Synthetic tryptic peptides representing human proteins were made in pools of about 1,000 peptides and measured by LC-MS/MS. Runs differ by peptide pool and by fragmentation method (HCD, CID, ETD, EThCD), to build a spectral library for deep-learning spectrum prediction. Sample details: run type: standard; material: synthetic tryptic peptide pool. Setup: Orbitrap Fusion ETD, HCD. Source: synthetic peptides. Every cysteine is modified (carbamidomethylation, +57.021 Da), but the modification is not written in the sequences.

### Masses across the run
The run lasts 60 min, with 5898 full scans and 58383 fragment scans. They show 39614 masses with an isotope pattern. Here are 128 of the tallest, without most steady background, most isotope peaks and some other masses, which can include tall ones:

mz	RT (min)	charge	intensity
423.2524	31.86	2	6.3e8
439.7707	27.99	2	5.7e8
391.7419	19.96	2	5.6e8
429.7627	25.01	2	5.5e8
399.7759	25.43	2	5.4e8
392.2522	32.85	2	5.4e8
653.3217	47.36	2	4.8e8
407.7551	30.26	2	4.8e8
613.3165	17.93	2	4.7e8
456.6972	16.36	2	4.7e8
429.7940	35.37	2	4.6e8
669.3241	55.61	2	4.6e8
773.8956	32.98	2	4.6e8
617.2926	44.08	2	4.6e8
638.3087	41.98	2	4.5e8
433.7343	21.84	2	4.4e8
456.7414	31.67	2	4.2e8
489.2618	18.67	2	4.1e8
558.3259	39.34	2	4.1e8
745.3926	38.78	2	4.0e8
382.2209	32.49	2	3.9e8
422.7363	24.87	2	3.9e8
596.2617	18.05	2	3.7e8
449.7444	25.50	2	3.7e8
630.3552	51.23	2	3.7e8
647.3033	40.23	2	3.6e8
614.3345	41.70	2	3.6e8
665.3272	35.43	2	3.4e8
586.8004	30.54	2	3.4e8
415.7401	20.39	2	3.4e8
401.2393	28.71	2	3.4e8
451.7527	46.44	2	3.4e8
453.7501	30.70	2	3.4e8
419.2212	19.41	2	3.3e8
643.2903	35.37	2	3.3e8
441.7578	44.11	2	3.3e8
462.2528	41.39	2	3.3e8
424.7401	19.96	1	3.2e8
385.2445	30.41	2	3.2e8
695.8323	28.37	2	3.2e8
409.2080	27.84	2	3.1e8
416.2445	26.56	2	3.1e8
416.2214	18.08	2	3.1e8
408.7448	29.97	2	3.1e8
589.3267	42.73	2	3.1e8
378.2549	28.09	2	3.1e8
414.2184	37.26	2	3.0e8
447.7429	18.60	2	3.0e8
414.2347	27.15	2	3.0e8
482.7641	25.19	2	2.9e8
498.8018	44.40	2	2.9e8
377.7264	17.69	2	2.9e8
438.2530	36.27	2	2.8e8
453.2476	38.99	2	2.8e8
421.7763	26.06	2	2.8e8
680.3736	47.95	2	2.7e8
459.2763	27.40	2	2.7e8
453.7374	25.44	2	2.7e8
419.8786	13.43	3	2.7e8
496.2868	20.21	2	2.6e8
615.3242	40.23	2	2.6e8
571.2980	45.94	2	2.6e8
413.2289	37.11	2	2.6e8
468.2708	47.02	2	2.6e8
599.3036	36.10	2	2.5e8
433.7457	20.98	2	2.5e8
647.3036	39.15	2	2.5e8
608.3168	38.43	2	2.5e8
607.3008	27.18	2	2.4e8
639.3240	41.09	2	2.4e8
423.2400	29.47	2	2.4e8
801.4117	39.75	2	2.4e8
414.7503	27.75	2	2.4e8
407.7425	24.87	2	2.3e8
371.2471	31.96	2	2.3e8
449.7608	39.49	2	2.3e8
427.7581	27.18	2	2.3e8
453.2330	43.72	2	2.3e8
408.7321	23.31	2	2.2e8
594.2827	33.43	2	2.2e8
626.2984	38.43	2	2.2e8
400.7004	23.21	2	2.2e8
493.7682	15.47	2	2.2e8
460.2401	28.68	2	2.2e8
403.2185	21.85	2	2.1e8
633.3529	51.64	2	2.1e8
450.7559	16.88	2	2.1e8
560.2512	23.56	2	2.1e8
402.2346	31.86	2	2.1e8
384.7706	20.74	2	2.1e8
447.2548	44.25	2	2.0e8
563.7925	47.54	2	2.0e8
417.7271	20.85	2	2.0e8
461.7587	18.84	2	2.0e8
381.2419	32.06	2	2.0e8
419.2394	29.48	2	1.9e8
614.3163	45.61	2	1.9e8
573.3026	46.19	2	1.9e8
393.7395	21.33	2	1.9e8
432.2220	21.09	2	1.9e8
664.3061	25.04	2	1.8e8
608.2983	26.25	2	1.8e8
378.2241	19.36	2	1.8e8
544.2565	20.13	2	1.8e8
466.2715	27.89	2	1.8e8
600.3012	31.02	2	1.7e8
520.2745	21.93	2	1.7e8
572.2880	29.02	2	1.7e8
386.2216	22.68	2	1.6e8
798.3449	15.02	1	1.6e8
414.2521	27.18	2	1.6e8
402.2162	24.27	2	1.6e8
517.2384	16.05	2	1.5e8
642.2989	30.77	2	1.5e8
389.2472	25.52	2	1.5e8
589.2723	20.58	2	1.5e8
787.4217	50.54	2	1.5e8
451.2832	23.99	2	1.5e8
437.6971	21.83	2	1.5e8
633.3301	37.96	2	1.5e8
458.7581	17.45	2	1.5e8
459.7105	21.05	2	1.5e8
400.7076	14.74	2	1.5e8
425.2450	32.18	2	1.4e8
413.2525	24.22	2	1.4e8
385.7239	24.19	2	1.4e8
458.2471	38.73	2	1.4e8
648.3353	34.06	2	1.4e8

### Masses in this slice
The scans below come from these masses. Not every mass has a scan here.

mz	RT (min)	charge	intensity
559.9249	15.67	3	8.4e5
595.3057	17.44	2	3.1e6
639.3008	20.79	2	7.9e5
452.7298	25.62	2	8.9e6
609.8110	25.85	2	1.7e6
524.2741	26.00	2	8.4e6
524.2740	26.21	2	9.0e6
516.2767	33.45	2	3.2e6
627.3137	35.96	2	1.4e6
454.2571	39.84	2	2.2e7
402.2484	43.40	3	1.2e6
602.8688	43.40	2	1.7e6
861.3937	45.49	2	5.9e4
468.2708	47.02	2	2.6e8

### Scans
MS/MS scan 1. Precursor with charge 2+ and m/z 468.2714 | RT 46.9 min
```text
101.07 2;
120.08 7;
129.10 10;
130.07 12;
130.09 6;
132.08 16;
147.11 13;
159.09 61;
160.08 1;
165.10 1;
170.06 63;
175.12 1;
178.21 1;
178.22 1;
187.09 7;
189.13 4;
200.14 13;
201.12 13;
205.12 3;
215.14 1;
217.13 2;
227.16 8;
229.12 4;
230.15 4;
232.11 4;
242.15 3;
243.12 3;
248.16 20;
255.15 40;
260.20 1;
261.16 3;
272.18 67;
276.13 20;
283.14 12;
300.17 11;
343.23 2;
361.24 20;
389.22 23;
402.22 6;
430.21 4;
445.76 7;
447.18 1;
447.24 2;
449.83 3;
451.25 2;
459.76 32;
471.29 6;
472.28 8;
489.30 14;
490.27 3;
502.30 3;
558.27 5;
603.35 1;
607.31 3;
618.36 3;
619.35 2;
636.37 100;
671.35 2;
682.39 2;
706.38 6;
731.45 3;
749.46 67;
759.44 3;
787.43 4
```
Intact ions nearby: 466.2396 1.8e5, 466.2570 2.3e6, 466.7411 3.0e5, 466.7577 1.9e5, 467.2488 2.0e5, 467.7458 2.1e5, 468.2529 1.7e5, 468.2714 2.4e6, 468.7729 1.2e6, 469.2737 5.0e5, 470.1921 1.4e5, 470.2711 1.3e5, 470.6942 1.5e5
Peak labels:
147.11: y1
248.16: y2
361.24: y3
489.30: y4
636.37: y5
749.46: y6
300.17: b2
447.24: b3
129.10: y1-H2O
130.09: y1-NH3
230.15: y2-H2O
343.23: y3-H2O
471.29: y4-H2O
472.28: y4-NH3
618.36: y5-H2O
731.45: y6-H2O
558.27: b4-NH3
671.35: b5-NH3
272.18: a2
459.76: p-NH3^2
215.14: internal-LT
242.15: internal-QL
261.16: internal-LF
276.13: internal-FQ
389.22: internal-LFQ
490.27: internal-FQLT
502.30: internal-LFQL
101.07: imm(Q)
120.08: imm(F)
159.09: imm(W)
Peptide matches:
- WLFQLTK (near certain)

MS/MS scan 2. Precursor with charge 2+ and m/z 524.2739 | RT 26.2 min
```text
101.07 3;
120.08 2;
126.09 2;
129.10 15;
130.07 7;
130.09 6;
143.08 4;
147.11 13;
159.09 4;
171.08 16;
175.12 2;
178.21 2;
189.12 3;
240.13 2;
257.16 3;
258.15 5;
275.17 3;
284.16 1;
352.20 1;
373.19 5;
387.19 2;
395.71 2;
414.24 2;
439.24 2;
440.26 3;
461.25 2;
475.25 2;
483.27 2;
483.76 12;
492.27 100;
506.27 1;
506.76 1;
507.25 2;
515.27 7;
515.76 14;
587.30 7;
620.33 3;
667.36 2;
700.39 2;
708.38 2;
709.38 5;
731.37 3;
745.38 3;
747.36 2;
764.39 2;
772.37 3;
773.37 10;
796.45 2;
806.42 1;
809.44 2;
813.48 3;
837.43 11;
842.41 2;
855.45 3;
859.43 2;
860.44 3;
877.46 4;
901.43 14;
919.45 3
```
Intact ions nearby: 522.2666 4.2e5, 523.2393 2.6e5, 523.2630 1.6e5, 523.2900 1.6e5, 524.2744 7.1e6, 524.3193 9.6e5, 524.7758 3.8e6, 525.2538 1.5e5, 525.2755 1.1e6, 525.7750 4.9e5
Peak labels:
147.11: y1
275.17: y2
461.25: y3
764.39: y5
877.46: y6
439.24: y6^2
171.08: b1
284.16: b2
440.26: b3
587.30: b4
773.37: b5
387.19: b5^2
901.43: b6
129.10: y1-H2O
130.09: y1-NH3
257.16: y2-H2O
258.15: y2-NH3
700.39: y5-CH4SO
747.36: y5-NH3
813.48: y6-CH4SO
709.38: b5-CH4SO
837.43: b6-CH4SO
143.08: a1
745.38: a5
492.27: p-CH4SO^2
515.27: p-H2O^2
515.76: p-NH3^2
101.07: imm(Q)
159.09: imm(W)
Peptide matches:
- (+42.01)-QLRM(+15.99)WQK (very likely)

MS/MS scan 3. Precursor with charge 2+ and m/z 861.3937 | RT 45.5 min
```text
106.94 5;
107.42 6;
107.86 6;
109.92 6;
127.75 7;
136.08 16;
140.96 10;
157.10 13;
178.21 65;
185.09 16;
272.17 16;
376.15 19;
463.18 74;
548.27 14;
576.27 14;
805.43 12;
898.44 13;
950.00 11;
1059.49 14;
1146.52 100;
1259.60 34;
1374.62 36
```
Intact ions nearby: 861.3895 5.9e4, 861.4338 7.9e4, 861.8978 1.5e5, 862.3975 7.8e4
Peak labels:
272.17: y2
1059.49: y8
1146.52: y9
1259.60: y10
1374.62: y11
185.09: b2
463.18: b4
576.27: b5
157.10: a2
548.27: a5
376.15: internal-PYD
136.08: imm(Y)
Peptide matches:
- SPYDISNTDYFFPR (very likely)

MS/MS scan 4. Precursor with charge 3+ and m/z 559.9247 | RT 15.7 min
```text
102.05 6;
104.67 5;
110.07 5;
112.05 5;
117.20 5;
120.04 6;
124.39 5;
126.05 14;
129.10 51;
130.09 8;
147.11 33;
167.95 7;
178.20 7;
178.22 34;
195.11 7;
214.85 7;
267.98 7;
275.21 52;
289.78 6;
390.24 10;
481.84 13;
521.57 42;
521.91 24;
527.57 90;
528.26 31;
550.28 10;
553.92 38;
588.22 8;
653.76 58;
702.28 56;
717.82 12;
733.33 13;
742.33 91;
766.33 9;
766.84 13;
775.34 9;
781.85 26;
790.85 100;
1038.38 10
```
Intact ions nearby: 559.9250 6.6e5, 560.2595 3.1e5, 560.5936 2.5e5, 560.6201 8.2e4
Peak labels:
147.11: y1
275.21: y2
390.24: y3
742.33: y12^2
790.85: y13^2
527.57: y13^3
195.11: b2
1038.38: b9
588.22: b10^2
702.28: b12^2
766.33: b13^2
129.10: y1-H2O
130.09: y1-NH3
733.33: y12-H2O^2
781.85: y13-H2O^2
553.92: p-H2O^3
102.05: imm(E)
110.07: imm(H)
766.84: b13^2 13C
Peptide matches:
- PPPDEEEEDHIDKK (near certain)

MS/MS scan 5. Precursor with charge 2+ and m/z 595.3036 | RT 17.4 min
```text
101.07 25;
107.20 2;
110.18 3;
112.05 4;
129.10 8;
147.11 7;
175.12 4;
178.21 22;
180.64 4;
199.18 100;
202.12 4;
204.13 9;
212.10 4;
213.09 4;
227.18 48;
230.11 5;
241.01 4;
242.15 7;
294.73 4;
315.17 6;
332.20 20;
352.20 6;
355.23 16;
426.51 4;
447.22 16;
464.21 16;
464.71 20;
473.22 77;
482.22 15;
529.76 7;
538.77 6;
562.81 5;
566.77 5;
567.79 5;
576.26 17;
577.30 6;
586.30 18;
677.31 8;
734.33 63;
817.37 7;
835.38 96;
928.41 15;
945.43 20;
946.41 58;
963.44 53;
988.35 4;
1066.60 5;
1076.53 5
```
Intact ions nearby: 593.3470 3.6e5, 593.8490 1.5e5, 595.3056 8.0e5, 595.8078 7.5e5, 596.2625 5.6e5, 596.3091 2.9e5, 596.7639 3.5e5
Peak labels:
147.11: y1
204.13: y2
332.20: y3
447.22: y4
576.26: y5
677.31: y6
734.33: y7
835.38: y8
963.44: y9
482.22: y9^2
1076.53: y10
538.77: y10^2
227.18: b2
355.23: b3
129.10: y1-H2O
315.17: y3-NH3
817.37: y8-H2O
945.43: y9-H2O
946.41: y9-NH3
473.22: y9-H2O^2
529.76: y10-H2O^2
199.18: a2
586.30: p-H2O^2
202.12: internal-QT-CO
212.10: internal-QT-H2O
230.11: internal-QT
242.15: internal-LQ
101.07: imm(Q)
Peptide matches:
- LLQTGTEDQGK (very likely)

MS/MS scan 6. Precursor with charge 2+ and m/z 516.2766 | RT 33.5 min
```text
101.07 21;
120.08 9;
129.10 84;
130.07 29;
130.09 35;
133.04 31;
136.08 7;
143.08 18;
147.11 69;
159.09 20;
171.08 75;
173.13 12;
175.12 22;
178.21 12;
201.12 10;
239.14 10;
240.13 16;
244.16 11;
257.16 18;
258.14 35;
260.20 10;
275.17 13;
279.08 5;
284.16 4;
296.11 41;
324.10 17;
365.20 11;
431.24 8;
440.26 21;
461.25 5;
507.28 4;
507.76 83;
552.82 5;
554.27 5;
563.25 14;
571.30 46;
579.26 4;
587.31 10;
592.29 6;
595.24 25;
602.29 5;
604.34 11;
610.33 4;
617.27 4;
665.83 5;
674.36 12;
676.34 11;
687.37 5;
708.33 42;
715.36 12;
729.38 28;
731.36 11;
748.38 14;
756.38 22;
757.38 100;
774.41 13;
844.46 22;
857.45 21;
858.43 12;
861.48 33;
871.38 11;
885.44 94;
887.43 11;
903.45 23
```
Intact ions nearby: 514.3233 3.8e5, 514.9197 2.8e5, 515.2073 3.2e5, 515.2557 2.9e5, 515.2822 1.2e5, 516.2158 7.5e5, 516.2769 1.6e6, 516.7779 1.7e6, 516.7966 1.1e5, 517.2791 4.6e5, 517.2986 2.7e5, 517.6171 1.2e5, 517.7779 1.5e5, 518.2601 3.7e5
Against scan 2, the neutral mass is about 15.99 Da lighter. Recurring here: scan 2's b1, b2, b3, y1, y2 and y3. Shifted by that mass: scan 2's b4 to 571.30, b5 to 757.38, b6 to 885.44, y5 to 748.38, y6 to 861.48.
Peak labels:
147.11: y1
275.17: y2
461.25: y3
592.29: y4
748.38: y5
861.48: y6
431.24: y6^2
171.08: b1
284.16: b2
440.26: b3
571.30: b4
757.38: b5
885.44: b6
129.10: y1-H2O
130.09: y1-NH3
257.16: y2-H2O
258.14: y2-NH3
731.36: y5-NH3
844.46: y6-NH3
554.27: b4-NH3
143.08: a1
729.38: a5
857.45: a6
507.28: p-H2O^2
507.76: p-NH3^2
587.31: internal-LRMW
602.29: internal-RMWQ
101.07: imm(Q)
159.09: imm(W)
Peptide matches:
- (+42.01)-QLRMWQK (very likely)

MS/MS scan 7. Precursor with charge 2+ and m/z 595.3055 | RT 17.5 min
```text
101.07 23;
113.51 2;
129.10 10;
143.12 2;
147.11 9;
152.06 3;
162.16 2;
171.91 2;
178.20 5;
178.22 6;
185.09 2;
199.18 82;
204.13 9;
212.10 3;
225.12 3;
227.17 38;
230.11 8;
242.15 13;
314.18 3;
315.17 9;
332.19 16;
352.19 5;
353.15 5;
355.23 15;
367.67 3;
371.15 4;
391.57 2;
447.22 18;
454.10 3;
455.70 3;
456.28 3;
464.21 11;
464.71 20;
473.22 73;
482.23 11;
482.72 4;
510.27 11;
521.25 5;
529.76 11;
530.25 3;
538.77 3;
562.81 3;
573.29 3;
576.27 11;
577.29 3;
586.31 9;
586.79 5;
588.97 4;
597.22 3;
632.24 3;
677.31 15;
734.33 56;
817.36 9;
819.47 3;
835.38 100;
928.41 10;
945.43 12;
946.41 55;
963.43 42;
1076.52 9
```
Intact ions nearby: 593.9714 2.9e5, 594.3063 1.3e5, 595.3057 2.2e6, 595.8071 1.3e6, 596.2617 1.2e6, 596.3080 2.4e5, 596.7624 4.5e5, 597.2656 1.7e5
Same precursor as scan 5 and at about the same time. Shared peaks include that scan's y5, y6, y7, y8, y9, y9^2, y10 and y10^2.
Peak labels:
147.11: y1
204.13: y2
332.19: y3
447.22: y4
576.27: y5
677.31: y6
734.33: y7
367.67: y7^2
835.38: y8
963.43: y9
482.23: y9^2
1076.52: y10
538.77: y10^2
227.17: b2
355.23: b3
456.28: b4
129.10: y1-H2O
315.17: y3-NH3
817.36: y8-H2O
945.43: y9-H2O
946.41: y9-NH3
473.22: y9-H2O^2
529.76: y10-H2O^2
530.25: y10-NH3^2
199.18: a2
586.31: p-H2O^2
586.79: p-NH3^2
212.10: internal-QT-H2O
230.11: internal-QT
242.15: internal-LQ
101.07: imm(Q)
Peptide matches:
- LLQTGTEDQGK (near certain)

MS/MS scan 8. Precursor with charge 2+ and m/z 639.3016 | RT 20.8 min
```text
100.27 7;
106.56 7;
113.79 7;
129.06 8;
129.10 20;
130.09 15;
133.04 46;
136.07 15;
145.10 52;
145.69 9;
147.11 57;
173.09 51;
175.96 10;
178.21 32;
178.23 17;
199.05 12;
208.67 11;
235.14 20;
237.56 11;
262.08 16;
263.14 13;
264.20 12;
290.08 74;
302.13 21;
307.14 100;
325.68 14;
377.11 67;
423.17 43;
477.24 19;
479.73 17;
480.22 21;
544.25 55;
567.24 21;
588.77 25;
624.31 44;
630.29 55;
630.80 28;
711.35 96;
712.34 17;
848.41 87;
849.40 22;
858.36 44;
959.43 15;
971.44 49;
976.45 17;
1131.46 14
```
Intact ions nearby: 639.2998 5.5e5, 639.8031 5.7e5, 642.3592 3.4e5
Peak labels:
147.11: y1
307.14: y2
477.24: y4
624.31: y5
711.35: y6
848.41: y7
976.45: y8
588.77: y10^2
173.09: b2
302.13: b3
567.24: b5
858.36: b8
971.44: b9
1131.46: b10
129.10: y1-H2O
130.09: y1-NH3
959.43: y8-NH3
479.73: y8-H2O^2
480.22: y8-NH3^2
544.25: y9-H2O^2
145.10: a2
630.29: p-H2O^2
630.80: p-NH3^2
133.04: imm(C(cam))
Peptide matches:
- TAEQHSFGICK (near certain)

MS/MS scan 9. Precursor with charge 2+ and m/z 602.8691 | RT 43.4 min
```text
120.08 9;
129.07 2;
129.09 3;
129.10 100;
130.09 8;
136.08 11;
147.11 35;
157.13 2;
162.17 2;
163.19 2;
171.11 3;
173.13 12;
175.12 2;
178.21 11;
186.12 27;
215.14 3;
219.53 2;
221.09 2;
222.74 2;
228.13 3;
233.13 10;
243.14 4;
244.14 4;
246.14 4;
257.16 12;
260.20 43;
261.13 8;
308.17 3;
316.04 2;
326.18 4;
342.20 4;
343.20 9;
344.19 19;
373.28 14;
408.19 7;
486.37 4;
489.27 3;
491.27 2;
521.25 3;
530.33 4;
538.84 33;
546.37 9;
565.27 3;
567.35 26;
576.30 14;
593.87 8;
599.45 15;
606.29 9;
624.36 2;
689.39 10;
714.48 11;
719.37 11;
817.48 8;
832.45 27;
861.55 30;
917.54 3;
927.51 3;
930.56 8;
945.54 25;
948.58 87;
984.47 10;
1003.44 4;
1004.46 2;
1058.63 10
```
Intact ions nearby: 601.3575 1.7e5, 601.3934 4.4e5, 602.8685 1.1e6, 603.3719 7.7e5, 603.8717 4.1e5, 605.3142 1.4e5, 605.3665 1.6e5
Peak labels:
147.11: y1
260.20: y2
373.28: y3
486.37: y4
599.45: y5
714.48: y6
861.55: y7
948.58: y8
538.84: y9^2
567.35: y10^2
129.07: b2
257.16: b3
344.19: b4
491.27: b5
606.29: b6
719.37: b7
832.45: b8
945.54: b9
1058.63: b10
129.10: y1-H2O
130.09: y1-NH3
930.56: y8-H2O
530.33: y9-NH3^2
326.18: b4-H2O
593.87: p-H2O^2
186.12: internal-GK
342.20: internal-DLL
489.27: internal-FDLL
120.08: imm(F)
Peptide matches:
- AGKSFDLLILK (near certain)

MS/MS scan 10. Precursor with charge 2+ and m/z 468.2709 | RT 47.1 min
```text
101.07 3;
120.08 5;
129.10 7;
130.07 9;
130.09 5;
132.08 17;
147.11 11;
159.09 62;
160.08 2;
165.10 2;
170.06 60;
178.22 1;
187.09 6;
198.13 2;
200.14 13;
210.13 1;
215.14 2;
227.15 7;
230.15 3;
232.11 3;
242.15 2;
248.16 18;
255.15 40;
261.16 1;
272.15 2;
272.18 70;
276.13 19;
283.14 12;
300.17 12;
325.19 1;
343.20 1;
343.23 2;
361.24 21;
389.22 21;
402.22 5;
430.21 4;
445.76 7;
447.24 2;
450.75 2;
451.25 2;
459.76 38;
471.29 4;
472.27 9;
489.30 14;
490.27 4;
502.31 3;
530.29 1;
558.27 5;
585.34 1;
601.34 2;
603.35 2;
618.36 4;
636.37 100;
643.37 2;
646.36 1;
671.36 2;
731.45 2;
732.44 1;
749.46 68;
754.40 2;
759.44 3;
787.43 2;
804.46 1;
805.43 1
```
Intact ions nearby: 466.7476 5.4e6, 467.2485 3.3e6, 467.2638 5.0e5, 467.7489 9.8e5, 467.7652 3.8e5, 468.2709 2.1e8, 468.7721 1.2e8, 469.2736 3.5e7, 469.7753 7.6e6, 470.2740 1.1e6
Same precursor as scan 1 and at about the same time. The peaks in common include that scan's b2, b3, y1, y2, y3, y4, y5 and y6.
Peak labels:
147.11: y1
248.16: y2
361.24: y3
489.30: y4
636.37: y5
749.46: y6
300.17: b2
447.24: b3
129.10: y1-H2O
130.09: y1-NH3
230.15: y2-H2O
343.23: y3-H2O
471.29: y4-H2O
472.27: y4-NH3
618.36: y5-H2O
731.45: y6-H2O
558.27: b4-NH3
272.18: a2
459.76: p-NH3^2
215.14: internal-LT
242.15: internal-QL
261.16: internal-LF
276.13: internal-FQ
325.19: internal-QLT-H2O
343.20: internal-QLT
389.22: internal-LFQ
490.27: internal-FQLT
502.31: internal-LFQL
101.07: imm(Q)
120.08: imm(F)
159.09: imm(W)
Peptide matches:
- WLFQLTK (near certain)

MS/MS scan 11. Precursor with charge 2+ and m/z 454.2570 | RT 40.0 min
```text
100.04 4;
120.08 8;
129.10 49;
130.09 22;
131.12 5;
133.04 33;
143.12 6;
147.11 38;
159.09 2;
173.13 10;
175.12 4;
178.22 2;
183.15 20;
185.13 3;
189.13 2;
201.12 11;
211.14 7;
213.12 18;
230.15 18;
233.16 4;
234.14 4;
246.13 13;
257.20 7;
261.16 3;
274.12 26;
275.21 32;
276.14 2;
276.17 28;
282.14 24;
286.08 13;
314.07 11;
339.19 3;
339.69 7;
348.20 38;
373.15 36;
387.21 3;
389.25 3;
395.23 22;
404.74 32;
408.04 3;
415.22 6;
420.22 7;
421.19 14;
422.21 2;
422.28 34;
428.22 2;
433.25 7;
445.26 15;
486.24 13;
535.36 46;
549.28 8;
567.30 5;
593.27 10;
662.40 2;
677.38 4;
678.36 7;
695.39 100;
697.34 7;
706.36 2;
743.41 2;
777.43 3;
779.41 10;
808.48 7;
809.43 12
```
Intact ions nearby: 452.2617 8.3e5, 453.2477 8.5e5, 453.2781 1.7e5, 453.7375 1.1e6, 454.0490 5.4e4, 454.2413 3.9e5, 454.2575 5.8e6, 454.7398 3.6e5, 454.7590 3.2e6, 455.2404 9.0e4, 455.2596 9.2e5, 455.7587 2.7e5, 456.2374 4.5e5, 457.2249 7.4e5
Peak labels:
147.11: y1
275.21: y2
422.28: y3
535.36: y4
695.39: y5
348.20: y5^2
808.48: y6
404.74: y6^2
100.04: b1
213.12: b2
373.15: b3
486.24: b4
129.10: y1-H2O
130.09: y1-NH3
257.20: y2-H2O
678.36: y5-NH3
339.69: y5-NH3^2
185.13: a2
445.26: p-H2O^2
233.16: internal-LF-CO
246.13: internal-LC-CO
261.16: internal-LF
274.12: internal-LC
276.17: internal-FK
387.21: internal-LCL
389.25: internal-LFK
549.28: internal-CLFK
120.08: imm(F)
133.04: imm(C(cam))
Peptide matches:
- (+42.01)-GLCLFKK (very likely)

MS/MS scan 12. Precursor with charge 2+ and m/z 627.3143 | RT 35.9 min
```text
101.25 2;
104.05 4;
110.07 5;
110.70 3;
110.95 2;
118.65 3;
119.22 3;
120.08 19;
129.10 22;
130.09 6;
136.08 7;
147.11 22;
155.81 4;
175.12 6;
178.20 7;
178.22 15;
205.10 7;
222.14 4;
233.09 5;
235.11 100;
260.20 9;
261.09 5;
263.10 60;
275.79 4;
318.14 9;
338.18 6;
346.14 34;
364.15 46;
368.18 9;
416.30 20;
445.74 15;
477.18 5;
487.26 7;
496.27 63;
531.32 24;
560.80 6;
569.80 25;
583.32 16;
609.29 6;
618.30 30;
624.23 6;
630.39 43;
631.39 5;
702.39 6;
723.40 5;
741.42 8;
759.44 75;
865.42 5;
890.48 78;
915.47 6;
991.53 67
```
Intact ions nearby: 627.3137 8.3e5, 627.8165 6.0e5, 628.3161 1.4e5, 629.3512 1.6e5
Peak labels:
147.11: y1
260.20: y2
416.30: y3
531.32: y4
630.39: y5
759.44: y6
890.48: y7
445.74: y7^2
991.53: y8
496.27: y8^2
569.80: y9^2
263.10: b2
364.15: b3
624.23: b5
129.10: y1-H2O
130.09: y1-NH3
741.42: y6-H2O
487.26: y8-H2O^2
560.80: y9-H2O^2
346.14: b3-H2O
477.18: b4-H2O
235.11: a2
261.09: internal-ME
104.05: imm(M)
120.08: imm(F)
Peptide matches:
- DFTMEVDRLK (near certain)

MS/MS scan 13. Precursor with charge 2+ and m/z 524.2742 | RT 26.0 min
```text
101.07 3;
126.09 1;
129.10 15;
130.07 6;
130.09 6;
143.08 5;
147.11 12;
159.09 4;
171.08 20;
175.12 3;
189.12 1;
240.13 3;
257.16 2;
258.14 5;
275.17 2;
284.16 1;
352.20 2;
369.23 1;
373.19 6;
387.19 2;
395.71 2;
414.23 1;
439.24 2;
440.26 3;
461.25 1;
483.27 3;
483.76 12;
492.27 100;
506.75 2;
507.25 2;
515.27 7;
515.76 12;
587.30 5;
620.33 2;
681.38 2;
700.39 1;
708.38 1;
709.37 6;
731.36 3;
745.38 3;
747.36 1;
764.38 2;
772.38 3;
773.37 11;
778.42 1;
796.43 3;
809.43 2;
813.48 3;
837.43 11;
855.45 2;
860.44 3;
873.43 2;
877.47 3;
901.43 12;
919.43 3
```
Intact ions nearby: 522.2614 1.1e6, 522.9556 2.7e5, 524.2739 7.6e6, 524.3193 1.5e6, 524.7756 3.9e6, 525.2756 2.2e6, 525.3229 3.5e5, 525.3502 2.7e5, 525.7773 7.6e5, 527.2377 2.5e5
Same precursor as scan 2 and at about the same time. Recurring here: that scan's b5^2, b6, y1, y2, y3, y5, y6 and y6^2.
Peak labels:
147.11: y1
275.17: y2
461.25: y3
764.38: y5
877.47: y6
439.24: y6^2
171.08: b1
284.16: b2
440.26: b3
587.30: b4
773.37: b5
387.19: b5^2
901.43: b6
129.10: y1-H2O
130.09: y1-NH3
257.16: y2-H2O
258.14: y2-NH3
700.39: y5-CH4SO
747.36: y5-NH3
813.48: y6-CH4SO
860.44: y6-NH3
709.37: b5-CH4SO
837.43: b6-CH4SO
143.08: a1
745.38: a5
873.43: a6
492.27: p-CH4SO^2
515.27: p-H2O^2
515.76: p-NH3^2
101.07: imm(Q)
159.09: imm(W)
Peptide matches:
- (+42.01)-QLRM(+15.99)WQK (very likely)

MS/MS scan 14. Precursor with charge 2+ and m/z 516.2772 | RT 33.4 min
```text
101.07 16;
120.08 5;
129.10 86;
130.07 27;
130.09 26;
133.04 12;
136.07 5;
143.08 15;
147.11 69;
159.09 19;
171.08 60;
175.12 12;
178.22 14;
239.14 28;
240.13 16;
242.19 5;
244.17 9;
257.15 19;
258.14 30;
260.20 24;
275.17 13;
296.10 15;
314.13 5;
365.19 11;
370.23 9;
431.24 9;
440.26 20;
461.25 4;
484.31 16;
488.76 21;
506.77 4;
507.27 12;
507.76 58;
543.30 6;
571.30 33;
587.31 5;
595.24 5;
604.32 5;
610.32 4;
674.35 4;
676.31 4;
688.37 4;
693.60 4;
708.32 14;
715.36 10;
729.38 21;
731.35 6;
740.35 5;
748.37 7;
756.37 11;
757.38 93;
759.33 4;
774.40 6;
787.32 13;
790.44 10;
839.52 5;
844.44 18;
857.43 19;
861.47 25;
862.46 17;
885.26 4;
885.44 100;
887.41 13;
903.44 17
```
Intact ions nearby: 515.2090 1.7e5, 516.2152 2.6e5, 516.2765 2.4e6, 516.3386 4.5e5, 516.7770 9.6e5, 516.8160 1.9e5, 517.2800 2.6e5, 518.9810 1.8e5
Same precursor as scan 6 and at about the same time. Recurring here: scan 6's b4, b5, b6, y1, y2, y3, y6 and y6^2.
Peak labels:
147.11: y1
275.17: y2
461.25: y3
861.47: y6
431.24: y6^2
171.08: b1
440.26: b3
571.30: b4
757.38: b5
885.44: b6
129.10: y1-H2O
130.09: y1-NH3
258.14: y2-NH3
740.35: b5-NH3
143.08: a1
729.38: a5
507.27: p-H2O^2
507.76: p-NH3^2
101.07: imm(Q)
159.09: imm(W)
Peptide matches:
- (+42.01)-QLRMWQK (very likely)

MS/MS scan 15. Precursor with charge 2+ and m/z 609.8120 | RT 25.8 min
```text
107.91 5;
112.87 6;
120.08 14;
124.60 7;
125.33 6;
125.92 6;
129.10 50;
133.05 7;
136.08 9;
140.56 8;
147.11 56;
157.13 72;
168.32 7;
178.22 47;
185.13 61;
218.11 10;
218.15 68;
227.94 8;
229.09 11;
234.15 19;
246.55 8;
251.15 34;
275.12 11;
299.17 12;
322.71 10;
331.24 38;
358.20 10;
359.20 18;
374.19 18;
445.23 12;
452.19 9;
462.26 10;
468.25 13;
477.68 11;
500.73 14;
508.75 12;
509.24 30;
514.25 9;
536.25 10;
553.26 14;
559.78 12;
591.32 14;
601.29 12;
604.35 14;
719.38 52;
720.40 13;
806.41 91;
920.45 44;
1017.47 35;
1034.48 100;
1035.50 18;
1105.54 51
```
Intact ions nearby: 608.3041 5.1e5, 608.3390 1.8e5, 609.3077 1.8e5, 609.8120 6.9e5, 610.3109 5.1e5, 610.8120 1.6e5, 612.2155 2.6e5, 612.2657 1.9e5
Peak labels:
147.11: y1
218.15: y2
331.24: y3
604.35: y5
719.38: y6
806.41: y7
920.45: y8
1034.48: y9
1105.54: y10
553.26: y10^2
185.13: b2
299.17: b3
129.10: y1-H2O
1017.47: y9-NH3
508.75: y9-H2O^2
509.24: y9-NH3^2
157.13: a2
601.29: p-NH3^2
229.09: internal-NN
Peptide matches:
- LANNSDCILAK (near certain)

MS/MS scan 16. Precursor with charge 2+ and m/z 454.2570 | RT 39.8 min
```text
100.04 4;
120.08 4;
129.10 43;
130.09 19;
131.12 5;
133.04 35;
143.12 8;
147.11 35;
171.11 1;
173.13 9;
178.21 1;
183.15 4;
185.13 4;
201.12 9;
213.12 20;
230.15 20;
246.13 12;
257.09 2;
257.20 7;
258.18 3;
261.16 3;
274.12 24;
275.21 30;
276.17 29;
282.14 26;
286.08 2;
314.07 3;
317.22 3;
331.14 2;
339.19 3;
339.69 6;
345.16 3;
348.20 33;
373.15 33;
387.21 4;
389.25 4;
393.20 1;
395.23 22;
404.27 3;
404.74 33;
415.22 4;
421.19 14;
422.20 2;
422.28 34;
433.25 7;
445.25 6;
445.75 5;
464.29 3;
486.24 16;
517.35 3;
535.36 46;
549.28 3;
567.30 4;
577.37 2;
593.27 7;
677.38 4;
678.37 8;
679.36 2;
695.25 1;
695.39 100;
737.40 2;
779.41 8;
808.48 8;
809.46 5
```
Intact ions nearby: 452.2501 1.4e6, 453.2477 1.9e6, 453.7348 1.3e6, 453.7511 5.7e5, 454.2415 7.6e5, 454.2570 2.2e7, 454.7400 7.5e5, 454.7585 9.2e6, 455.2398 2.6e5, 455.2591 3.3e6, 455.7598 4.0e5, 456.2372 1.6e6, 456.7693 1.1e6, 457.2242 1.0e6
Same precursor as scan 11 and at about the same time. Recurring here: that scan's y1, y2, y3, y4, y5, y5^2, y6 and y6^2.
Peak labels:
147.11: y1
275.21: y2
422.28: y3
535.36: y4
695.39: y5
348.20: y5^2
808.48: y6
404.74: y6^2
100.04: b1
213.12: b2
373.15: b3
486.24: b4
129.10: y1-H2O
130.09: y1-NH3
257.20: y2-H2O
258.18: y2-NH3
404.27: y3-H2O
517.35: y4-H2O
678.37: y5-NH3
339.69: y5-NH3^2
185.13: a2
345.16: a3
445.25: p-H2O^2
246.13: internal-LC-CO
261.16: internal-LF
274.12: internal-LC
276.17: internal-FK
387.21: internal-LCL
389.25: internal-LFK
421.19: internal-CLF
549.28: internal-CLFK
120.08: imm(F)
133.04: imm(C(cam))
Peptide matches:
- (+42.01)-GLCLFKK (very likely)

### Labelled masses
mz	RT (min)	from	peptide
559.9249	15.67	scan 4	PPPDEEEEDHIDKK
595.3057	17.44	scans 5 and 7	LLQTGTEDQGK
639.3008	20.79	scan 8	TAEQHSFGICK
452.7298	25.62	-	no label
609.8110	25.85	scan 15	LANNSDCILAK
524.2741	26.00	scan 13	(+42.01)-QLRM(+15.99)WQK
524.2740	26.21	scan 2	(+42.01)-QLRM(+15.99)WQK
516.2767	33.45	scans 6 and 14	(+42.01)-QLRMWQK
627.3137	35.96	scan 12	DFTMEVDRLK
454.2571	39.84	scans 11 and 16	(+42.01)-GLCLFKK
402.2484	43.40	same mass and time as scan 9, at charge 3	AGKSFDLLILK
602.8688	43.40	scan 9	AGKSFDLLILK
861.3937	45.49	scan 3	SPYDISNTDYFFPR
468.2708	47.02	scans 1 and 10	WLFQLTK